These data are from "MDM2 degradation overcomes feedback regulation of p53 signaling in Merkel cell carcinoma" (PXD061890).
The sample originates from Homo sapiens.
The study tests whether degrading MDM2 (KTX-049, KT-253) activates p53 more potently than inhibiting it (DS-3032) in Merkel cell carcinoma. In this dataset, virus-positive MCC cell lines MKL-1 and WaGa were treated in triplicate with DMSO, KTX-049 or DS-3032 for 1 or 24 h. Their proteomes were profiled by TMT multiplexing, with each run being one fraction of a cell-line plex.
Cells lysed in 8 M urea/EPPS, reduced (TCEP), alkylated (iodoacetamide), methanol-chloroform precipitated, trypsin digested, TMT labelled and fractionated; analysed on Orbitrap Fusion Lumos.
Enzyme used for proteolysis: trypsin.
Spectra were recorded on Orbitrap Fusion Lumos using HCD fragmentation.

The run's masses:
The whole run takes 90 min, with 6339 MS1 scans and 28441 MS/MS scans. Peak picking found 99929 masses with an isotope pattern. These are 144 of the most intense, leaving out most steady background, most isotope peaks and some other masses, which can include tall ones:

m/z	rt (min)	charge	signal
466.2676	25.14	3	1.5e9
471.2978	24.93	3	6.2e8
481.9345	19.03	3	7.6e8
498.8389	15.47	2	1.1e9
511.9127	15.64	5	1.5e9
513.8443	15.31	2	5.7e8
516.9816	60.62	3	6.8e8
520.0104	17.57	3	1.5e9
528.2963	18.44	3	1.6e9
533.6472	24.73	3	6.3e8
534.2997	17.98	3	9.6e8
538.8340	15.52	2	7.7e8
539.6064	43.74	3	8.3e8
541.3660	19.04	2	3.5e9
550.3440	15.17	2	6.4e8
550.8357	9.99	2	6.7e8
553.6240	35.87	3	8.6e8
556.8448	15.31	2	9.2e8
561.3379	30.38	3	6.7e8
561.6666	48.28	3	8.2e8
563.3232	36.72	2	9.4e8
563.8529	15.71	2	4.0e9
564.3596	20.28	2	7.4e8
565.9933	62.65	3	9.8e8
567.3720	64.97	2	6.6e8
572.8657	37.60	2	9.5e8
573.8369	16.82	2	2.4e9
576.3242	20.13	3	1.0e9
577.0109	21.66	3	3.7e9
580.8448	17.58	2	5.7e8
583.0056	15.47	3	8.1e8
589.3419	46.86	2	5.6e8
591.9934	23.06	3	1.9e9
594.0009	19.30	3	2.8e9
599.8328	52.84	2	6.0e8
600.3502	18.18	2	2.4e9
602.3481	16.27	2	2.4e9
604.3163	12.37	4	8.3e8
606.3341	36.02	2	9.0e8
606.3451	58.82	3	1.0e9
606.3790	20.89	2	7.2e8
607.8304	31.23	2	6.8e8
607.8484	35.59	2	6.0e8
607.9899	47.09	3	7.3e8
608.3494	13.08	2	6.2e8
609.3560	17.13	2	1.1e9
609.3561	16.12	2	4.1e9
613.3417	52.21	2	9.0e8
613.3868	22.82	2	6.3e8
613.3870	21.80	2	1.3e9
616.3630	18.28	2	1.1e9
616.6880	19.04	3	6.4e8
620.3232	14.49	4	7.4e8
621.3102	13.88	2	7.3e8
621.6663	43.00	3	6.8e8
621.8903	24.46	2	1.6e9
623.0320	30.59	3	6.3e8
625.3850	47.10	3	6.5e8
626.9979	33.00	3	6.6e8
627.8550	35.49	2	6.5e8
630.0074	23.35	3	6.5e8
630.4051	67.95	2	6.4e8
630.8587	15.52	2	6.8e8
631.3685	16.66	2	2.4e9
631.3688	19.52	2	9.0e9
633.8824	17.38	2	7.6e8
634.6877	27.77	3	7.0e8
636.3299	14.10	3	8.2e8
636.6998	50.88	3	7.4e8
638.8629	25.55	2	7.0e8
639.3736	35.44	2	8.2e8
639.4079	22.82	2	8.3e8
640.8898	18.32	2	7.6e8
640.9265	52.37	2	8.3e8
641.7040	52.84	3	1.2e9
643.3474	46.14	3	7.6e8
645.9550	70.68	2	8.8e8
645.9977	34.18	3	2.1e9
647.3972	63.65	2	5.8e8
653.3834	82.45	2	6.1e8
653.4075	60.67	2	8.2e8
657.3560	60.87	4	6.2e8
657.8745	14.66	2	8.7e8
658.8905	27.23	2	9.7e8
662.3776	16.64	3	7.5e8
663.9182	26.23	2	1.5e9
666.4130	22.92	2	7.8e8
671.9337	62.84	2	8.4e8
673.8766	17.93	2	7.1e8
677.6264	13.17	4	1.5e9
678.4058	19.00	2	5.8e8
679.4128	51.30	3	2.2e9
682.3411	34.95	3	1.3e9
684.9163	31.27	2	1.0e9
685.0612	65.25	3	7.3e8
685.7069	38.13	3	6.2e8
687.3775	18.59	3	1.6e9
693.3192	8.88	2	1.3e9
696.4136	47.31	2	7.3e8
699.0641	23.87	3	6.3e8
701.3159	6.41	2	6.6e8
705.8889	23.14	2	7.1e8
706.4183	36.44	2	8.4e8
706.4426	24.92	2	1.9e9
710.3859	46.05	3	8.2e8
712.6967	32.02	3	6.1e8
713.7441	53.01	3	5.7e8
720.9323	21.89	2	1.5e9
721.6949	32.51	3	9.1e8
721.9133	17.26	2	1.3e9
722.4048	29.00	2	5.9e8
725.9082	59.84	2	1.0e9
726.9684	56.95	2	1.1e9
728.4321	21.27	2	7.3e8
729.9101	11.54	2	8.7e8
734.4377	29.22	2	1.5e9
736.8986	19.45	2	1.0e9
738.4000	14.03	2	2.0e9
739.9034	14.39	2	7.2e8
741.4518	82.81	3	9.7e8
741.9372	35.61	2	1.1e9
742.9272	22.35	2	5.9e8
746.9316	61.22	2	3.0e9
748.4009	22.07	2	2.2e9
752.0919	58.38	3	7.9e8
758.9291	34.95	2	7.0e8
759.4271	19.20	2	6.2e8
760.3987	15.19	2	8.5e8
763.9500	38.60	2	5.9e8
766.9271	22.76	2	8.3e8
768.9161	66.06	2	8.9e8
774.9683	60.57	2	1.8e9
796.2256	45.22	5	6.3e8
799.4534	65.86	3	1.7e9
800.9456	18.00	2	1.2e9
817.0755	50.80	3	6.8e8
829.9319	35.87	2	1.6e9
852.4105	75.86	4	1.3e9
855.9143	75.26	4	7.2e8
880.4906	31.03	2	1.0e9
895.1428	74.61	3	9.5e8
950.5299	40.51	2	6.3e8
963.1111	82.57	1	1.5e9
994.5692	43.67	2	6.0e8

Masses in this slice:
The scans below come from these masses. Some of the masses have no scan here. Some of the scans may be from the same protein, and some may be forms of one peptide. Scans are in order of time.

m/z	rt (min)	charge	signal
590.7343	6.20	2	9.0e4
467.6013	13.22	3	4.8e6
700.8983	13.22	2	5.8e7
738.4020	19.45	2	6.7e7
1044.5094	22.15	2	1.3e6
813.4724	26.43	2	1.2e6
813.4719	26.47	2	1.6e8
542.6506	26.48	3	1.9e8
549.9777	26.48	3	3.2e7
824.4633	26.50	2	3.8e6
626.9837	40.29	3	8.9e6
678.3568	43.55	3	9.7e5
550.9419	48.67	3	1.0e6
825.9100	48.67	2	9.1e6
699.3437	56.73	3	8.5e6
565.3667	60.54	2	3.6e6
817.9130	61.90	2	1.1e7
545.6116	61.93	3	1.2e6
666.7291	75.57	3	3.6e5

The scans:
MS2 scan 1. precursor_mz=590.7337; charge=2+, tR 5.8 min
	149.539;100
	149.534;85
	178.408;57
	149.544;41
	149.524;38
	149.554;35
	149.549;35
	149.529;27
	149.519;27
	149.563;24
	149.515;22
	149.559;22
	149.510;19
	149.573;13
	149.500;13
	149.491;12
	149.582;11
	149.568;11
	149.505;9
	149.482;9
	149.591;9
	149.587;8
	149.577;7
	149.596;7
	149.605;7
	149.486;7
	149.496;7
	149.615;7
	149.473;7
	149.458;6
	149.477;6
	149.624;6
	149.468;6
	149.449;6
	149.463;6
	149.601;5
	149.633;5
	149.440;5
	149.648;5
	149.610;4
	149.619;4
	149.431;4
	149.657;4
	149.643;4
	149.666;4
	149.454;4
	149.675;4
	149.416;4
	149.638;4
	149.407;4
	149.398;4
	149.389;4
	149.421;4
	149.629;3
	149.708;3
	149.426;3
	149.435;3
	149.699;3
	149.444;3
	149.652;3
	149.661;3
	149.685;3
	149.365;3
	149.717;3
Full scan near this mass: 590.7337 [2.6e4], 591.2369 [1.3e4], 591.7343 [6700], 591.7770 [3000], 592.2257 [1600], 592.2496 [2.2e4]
Leading candidate: no confident match

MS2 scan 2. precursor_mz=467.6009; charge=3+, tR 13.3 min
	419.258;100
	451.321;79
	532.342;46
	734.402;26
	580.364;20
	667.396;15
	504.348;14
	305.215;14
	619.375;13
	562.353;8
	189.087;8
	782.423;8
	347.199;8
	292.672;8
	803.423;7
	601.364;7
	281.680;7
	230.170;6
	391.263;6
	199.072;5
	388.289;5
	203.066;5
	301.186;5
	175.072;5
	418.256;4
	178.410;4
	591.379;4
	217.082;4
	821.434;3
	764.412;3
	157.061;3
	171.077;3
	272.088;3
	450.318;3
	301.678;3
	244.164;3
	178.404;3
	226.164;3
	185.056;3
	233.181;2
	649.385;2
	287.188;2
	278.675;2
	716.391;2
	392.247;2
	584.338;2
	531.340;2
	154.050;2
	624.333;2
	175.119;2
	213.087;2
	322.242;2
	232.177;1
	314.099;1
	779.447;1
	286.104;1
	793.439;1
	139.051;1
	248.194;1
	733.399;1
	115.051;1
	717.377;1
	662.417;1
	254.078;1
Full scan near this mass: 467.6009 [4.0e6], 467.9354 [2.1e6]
Leading candidate: [TMTpro]-NLSDSEK[TMTpro]
How sure: confident
Labelled peaks: internal SD-CO = 175.072, internal SD-H2O = 185.056, internal SE-CO = 189.087, internal SE-H2O = 199.072, internal SD = 203.066, internal SE = 217.082, y(1)++ = 226.164, y(2)-H2O++ = 281.680, cleaved tag = 305.215, a(1)+ = 391.263, b(1)+ = 419.258, y(1)+ = 451.321, a(2)+ = 504.348, b(2)+ = 532.342, y(2)-H2O+ = 562.353, y(2)+ = 580.364, a(3)+ = 591.379, b(3)-H2O+ = 601.364, b(3)+ = 619.375, y(3)-H2O+ = 649.385, y(3)+ = 667.396, b(4)-H2O+ = 716.391, b(4)-NH3+ = 717.377, b(4)+ = 734.402, y(4)-H2O+ = 764.412, y(4)+ = 782.423, a(5)+ = 793.439, b(5)-H2O+ = 803.423, b(5)+ = 821.434

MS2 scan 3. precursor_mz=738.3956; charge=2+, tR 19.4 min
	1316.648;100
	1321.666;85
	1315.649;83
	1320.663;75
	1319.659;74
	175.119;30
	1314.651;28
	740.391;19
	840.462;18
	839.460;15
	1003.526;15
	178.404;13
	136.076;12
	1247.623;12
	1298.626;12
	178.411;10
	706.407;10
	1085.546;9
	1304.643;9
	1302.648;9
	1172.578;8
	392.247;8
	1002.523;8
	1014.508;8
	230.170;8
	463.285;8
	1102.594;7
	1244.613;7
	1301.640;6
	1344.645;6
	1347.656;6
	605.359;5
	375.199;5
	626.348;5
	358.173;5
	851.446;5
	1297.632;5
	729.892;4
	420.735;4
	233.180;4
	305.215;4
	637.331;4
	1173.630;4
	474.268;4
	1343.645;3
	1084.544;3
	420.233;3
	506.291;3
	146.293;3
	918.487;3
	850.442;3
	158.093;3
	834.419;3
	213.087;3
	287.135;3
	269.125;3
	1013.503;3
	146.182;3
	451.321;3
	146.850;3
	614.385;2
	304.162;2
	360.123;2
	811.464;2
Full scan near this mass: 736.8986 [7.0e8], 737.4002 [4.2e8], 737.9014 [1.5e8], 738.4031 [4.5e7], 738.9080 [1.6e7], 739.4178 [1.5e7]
Leading candidate: [TMTpro]-SAYNVYVAER
How sure: confident
Labelled peaks: immonium Y = 136.076, y(1)-NH3+ = 158.093, y(1)+ = 175.119, y(2)-NH3+ = 287.135, y(2)+ = 304.162, cleaved tag = 305.215, y(3)-NH3+ = 358.173, y(3)+ = 375.199, b(1)+ = 392.247, b(2)+ = 463.285, y(4)+ = 474.268, b(3)+ = 626.348, y(5)+ = 637.331, b(4)+ = 740.391, a(5)+ = 811.464, b(5)+ = 839.460, y(7)+ = 850.442, b(6)+ = 1002.523, y(8)+ = 1013.503, y(9)+ = 1084.544

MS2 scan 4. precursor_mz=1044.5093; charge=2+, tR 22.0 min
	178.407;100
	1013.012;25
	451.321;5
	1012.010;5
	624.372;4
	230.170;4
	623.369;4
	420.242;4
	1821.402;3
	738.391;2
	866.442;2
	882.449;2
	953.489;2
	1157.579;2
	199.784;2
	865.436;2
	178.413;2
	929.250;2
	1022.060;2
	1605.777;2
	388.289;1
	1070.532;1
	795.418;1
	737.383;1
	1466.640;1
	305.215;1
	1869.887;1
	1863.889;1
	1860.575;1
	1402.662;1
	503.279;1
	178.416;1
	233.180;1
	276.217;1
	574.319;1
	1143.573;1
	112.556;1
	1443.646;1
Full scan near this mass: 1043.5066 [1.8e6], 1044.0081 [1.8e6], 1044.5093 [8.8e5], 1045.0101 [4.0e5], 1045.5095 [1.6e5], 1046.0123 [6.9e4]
Leading candidate: unassigned

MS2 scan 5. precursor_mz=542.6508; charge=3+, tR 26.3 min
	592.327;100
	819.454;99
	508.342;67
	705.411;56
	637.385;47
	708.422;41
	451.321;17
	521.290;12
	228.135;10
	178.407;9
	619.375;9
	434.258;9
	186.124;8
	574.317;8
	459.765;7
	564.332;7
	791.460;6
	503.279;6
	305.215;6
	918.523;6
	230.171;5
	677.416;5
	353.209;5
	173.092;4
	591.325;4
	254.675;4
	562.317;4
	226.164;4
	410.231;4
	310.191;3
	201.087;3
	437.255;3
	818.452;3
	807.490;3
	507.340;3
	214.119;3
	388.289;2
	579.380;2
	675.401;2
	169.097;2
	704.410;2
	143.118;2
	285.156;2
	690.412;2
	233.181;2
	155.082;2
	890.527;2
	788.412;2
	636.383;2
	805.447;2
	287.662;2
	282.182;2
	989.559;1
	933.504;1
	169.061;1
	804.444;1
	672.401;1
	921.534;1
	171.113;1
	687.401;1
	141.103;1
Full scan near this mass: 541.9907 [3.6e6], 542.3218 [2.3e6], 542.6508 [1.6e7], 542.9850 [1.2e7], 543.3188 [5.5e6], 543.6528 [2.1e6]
Leading candidate: [TMTpro]-ESAINVAEGK[TMTpro]
How sure: confident
Labelled peaks: internal VA-CO = 143.118, internal VA = 171.113, internal AE-CO = 173.092, internal NV-CO = 186.124, internal AE = 201.087, internal NV = 214.119, y(1)++ = 226.164, internal IN = 228.135, y(2)++ = 254.675, internal NVA = 285.156, cleaved tag = 305.215, y(3)-H2O++ = 310.191, b(1)+ = 434.258, y(1)+ = 451.321, b(2)-H2O+ = 503.279, y(2)+ = 508.342, b(2)+ = 521.290, a(3)+ = 564.332, b(3)-H2O+ = 574.317, b(3)+ = 592.327, y(3)-H2O+ = 619.375, y(3)+ = 637.385, a(4)+ = 677.416, b(4)-H2O+ = 687.401, y(4)-H2O+ = 690.412, b(4)+ = 705.411, y(4)+ = 708.422, a(5)+ = 791.460, y(5)+ = 807.490, b(5)+ = 819.454, a(6)+ = 890.527, b(6)+ = 918.523, y(6)+ = 921.534, b(7)+ = 989.559

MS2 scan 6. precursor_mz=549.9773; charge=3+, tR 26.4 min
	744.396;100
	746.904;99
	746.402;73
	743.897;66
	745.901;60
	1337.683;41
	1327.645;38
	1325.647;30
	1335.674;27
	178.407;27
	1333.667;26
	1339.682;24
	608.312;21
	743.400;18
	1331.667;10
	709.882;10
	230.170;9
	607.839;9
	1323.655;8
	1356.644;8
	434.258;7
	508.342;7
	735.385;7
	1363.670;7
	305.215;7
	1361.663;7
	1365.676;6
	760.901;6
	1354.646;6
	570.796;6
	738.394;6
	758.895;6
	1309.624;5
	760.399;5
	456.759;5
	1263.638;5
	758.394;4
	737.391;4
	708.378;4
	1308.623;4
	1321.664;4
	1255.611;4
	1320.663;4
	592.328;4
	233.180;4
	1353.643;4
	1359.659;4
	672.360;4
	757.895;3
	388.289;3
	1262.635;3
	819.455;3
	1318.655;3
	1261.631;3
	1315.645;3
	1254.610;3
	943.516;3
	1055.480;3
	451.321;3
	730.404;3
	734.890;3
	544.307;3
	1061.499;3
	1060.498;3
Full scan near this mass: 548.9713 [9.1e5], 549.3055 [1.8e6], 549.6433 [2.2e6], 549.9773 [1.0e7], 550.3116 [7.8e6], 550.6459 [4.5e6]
Leading candidate: [TMTpro]-ESAINVAEGK[TMTpro] + a sodium ion in place of a proton (+21.982 Da) (site open)
How sure: possible
Labelled peaks: cleaved tag = 305.215, b(1)+ = 434.258, y(1)+ = 451.321, y(2)+ = 508.342, parent-NH3+++ = 544.307, b(3)+ = 592.328, y(9)++ = 607.839, y(4)+ = 730.404, b(5)+ = 819.455, y(6)+ = 943.516

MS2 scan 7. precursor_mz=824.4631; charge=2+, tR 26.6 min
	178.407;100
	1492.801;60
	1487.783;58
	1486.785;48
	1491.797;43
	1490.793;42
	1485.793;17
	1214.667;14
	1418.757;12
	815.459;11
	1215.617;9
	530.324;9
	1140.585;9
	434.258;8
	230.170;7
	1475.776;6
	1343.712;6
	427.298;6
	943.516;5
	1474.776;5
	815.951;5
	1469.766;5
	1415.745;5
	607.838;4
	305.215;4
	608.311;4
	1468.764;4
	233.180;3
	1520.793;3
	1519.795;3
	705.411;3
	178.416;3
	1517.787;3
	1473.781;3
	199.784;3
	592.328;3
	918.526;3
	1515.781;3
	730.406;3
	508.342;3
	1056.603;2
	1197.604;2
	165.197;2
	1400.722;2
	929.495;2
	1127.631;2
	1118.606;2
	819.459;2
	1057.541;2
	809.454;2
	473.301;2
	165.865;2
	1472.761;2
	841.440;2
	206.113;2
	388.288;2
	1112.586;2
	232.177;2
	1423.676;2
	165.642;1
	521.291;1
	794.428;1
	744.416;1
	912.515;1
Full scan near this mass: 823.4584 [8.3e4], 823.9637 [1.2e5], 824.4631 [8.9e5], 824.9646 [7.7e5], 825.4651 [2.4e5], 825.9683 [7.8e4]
Leading candidate: [TMTpro]-ESAINVAEGK[TMTpro] + a sodium ion in place of a proton (+21.982 Da) (site open)
How sure: possible
Labelled peaks: cleaved tag = 305.215, b(1)+ = 434.258, y(2)+ = 508.342, b(2)+ = 521.291, b(3)+ = 592.328, y(9)++ = 607.838, b(4)+ = 705.411, y(4)+ = 730.406, parent-H2O++ = 815.459, parent-NH3++ = 815.951, b(5)+ = 819.459, b(6)+ = 918.526, y(6)+ = 943.516, y(7)+ = 1056.603, a(8)+ = 1112.586, y(8)+ = 1127.631, b(8)+ = 1140.585, b(9)+ = 1197.604, y(9)+ = 1214.667

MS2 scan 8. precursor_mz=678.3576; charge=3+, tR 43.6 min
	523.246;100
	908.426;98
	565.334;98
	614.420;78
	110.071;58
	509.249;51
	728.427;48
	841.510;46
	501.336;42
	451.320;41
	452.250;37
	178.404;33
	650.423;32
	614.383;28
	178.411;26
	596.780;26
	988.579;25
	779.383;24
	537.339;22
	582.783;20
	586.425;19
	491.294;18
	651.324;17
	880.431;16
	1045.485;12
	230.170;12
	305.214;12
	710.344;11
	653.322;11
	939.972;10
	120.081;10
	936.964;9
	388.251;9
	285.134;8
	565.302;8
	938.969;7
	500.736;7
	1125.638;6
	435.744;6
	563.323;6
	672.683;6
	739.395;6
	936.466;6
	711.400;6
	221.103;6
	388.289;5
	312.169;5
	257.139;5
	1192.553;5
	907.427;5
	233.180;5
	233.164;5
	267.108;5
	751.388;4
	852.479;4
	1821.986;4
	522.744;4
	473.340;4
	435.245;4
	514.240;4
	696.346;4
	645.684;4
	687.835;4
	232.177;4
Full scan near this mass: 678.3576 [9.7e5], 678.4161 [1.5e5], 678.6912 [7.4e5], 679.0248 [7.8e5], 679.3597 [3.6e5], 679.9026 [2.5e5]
Leading candidate: [TMTpro]-WC[Carbamidomethyl]QEHFLNYK[TMTpro]
How sure: confident
Labelled peaks: immonium H = 110.071, immonium F = 120.081, internal HF-CO = 257.139, internal EH = 267.108, internal HF = 285.134, cleaved tag = 305.214, y(1)+ = 451.320, b(1)+ = 491.294, b(5)-H2O++ = 514.240, b(5)++ = 523.246, y(6)++ = 563.323, b(6)++ = 596.780, y(2)+ = 614.383, b(2)+ = 651.324, b(7)++ = 653.322, parent-NH3+++ = 672.683, b(8)++ = 710.344, y(3)-NH3+ = 711.400, y(3)+ = 728.427, a(3)+ = 751.388, b(3)+ = 779.383, y(4)+ = 841.510, a(4)+ = 880.431, b(4)+ = 908.426, y(5)+ = 988.579, b(5)+ = 1045.485, y(6)+ = 1125.638, b(6)+ = 1192.553

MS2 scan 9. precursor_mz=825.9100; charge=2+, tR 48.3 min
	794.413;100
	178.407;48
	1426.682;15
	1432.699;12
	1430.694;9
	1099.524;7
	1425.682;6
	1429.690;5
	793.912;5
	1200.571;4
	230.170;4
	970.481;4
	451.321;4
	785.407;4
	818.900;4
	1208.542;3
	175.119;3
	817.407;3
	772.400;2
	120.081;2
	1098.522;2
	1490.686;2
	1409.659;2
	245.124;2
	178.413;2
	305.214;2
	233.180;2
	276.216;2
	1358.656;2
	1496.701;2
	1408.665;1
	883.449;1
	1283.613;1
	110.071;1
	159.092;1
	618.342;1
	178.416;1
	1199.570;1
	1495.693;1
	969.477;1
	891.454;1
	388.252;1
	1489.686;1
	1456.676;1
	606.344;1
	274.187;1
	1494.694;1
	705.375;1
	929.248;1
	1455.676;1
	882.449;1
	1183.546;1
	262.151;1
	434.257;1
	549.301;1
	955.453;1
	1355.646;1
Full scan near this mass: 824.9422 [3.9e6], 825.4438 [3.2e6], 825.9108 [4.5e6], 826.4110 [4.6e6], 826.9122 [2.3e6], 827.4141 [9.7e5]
Leading candidate: [TMTpro]-M[Oxidation]TESWFSSLSR
How sure: probable
Labelled peaks: immonium F = 120.081, immonium W = 159.092, y(1)+ = 175.119, y(2)-NH3+ = 245.124, y(2)+ = 262.151, cleaved tag = 305.214, y(5)+ = 549.301, b(3)-CH4SO+ = 618.342, b(4)-CH4SO+ = 705.375, parent-CH4SO++ = 793.912, y(7)+ = 882.449, b(5)-CH4SO+ = 891.454, b(5)+ = 955.453, y(8)+ = 969.477, y(9)+ = 1098.522, y(10)+ = 1199.570

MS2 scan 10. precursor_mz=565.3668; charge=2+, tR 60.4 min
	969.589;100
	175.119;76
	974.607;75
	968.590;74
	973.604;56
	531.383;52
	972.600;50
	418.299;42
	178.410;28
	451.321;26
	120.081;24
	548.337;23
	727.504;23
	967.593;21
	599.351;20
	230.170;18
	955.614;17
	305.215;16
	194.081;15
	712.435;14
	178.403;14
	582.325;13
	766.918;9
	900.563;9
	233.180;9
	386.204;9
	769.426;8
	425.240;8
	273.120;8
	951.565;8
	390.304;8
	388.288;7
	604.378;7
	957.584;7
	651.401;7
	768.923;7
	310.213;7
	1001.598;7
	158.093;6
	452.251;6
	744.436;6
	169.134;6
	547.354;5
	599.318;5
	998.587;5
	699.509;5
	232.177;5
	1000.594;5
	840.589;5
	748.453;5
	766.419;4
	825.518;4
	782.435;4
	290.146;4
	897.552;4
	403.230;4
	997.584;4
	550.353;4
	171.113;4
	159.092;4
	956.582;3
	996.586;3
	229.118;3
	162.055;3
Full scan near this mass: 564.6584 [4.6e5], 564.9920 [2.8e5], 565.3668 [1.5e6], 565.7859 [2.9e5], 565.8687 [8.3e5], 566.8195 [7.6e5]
Leading candidate: [TMTpro]-LIPVLDR
How sure: possible
Also possible: [TMTpro]-LLPVLDR (unlikely)
The sequence fits with Ile and with Leu.
Labelled peaks under the best match: y(1)-NH3+ = 158.093, y(1)+ = 175.119, y(2)-NH3+ = 273.120, y(2)+ = 290.146, cleaved tag = 305.215, internal IPV = 310.213, y(3)-NH3+ = 386.204, a(1)+ = 390.304, y(3)+ = 403.230, b(1)+ = 418.299, internal PVLD = 425.240, b(2)+ = 531.383, y(5)-NH3+ = 582.325, y(5)+ = 599.351, a(4)+ = 699.509, y(6)+ = 712.435, b(4)+ = 727.504, b(5)+ = 840.589, b(6)+ = 955.614

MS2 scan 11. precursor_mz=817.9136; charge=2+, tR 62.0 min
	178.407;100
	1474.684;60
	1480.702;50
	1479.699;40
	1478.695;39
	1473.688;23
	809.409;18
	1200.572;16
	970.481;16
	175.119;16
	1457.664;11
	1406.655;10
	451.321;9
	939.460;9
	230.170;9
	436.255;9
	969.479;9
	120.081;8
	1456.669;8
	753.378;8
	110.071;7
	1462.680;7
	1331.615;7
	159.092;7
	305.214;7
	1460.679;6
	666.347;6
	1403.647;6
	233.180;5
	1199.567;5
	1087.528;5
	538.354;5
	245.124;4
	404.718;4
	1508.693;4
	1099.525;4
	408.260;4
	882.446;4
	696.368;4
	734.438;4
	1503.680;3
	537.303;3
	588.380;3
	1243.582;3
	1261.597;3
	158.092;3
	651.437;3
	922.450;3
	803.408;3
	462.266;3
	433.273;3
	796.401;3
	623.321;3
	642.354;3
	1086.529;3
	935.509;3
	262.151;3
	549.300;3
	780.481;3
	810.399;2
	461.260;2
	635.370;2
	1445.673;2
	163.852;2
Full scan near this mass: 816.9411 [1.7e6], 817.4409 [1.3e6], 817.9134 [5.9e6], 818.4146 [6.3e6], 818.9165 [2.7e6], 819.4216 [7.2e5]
Relative to scan 9, this peptide measures about 15.99 Da lighter. Recurring here: scan 9's y(1)+, y(2)+, y(5)+, y(7)+, y(8)+ and y(10)+. Shifted by that mass: scan 9's b(5)+ to 939.460.
Leading candidate: [TMTpro]-MTESWFSSLSR
How sure: confident
Labelled peaks: immonium F = 120.081, y(1)-NH3+ = 158.092, immonium W = 159.092, y(1)+ = 175.119, y(2)-NH3+ = 245.124, y(2)+ = 262.151, cleaved tag = 305.214, a(1)+ = 408.260, b(1)+ = 436.255, y(4)+ = 462.266, b(2)+ = 537.303, y(5)+ = 549.300, b(3)+ = 666.347, y(6)+ = 696.368, b(4)+ = 753.378, y(7)+ = 882.446, b(5)+ = 939.460, y(8)+ = 969.479, b(6)+ = 1086.529, y(10)+ = 1199.567

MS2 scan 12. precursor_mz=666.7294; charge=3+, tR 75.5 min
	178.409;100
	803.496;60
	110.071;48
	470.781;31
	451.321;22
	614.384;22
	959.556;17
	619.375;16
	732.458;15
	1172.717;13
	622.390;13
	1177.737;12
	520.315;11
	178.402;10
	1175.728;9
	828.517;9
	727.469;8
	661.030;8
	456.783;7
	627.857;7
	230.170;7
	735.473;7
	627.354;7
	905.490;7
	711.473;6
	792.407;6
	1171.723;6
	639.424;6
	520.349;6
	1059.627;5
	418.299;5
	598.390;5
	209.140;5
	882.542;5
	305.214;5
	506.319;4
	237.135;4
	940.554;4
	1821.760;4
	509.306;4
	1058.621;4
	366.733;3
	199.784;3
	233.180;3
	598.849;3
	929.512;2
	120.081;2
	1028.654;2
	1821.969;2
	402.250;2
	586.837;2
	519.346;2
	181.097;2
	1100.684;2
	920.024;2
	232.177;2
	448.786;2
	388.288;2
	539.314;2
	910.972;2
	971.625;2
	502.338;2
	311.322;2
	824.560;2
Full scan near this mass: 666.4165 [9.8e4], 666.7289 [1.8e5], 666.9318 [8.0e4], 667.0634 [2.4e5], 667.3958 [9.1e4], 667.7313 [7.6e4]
Leading candidate: [TMTpro]-LSNLAHVMTLYK[TMTpro]
How sure: confident
Labelled peaks: immonium H = 110.071, internal HV-CO = 209.140, internal HV = 237.135, cleaved tag = 305.214, b(1)+ = 418.299, y(1)+ = 451.321, b(6)++ = 470.781, b(7)++ = 520.315, y(2)+ = 614.384, b(3)+ = 619.375, b(9)-H2O++ = 627.354, b(9)-H2O++ M+1 = 627.857, y(3)+ = 727.469, b(4)+ = 732.458, b(5)+ = 803.496, y(4)+ = 828.517, b(6)+ = 940.554, y(5)+ = 959.556, y(6)+ = 1058.621

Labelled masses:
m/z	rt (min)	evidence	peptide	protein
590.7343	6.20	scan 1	no label	-
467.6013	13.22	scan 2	[TMTpro]-NLSDSEK[TMTpro]	TFAM
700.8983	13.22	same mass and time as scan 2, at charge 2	[TMTpro]-NLSDSEK[TMTpro]	TFAM
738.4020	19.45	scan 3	[TMTpro]-SAYNVYVAER	TFAM
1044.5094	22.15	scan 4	no label	-
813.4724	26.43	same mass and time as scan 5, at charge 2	[TMTpro]-ESAINVAEGK[TMTpro]	STOML2
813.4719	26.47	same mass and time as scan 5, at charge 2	[TMTpro]-ESAINVAEGK[TMTpro]	STOML2
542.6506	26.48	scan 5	[TMTpro]-ESAINVAEGK[TMTpro]	STOML2
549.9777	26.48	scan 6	[TMTpro]-ESAINVAEGK[TMTpro] with a sodium ion in place of a proton (+21.982 Da); the site is not settled (only a guess)	STOML2, if the peptide is right
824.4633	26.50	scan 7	[TMTpro]-ESAINVAEGK[TMTpro], carrying a sodium ion in place of a proton (+21.982 Da) at an undetermined site (only a guess)	STOML2, if the peptide is right
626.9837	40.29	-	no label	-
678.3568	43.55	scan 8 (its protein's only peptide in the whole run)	[TMTpro]-WC[Carbamidomethyl]QEHFLNYK[TMTpro]	DHX35 (rests on one peptide)
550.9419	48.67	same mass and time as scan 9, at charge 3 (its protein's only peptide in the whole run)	[TMTpro]-M[Oxidation]TESWFSSLSR	PSMD5 (rests on one peptide)
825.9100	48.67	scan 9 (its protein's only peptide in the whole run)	[TMTpro]-M[Oxidation]TESWFSSLSR	PSMD5 (rests on one peptide)
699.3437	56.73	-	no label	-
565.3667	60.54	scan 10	[TMTpro]-LIPVLDR (I or L uncertain)	STOML2 (or a close relative)
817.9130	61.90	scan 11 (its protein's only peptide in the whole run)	[TMTpro]-MTESWFSSLSR	PSMD5 (rests on one peptide)
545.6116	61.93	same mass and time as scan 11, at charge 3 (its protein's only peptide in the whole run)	[TMTpro]-MTESWFSSLSR	PSMD5 (rests on one peptide)
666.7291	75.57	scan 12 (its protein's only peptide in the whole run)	[TMTpro]-LSNLAHVMTLYK[TMTpro]	FRY (rests on one peptide)

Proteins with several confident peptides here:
- Scans 2 and 3: 2 peptides of Transcription factor A, mitochondrial (TFAM, Q00059). These scans cover residues 160-169 and 191-197 of its 246 residues.
- Scans 5 and 10: 2 peptides of Stomatin-like protein 2, mitochondrial (STOML2, Q9UJZ1). These scans cover residues 66-72 and 212-221 of its 356 residues. 1 of the peptides could also come from a close relative. Scans 6 and 7 may belong here too.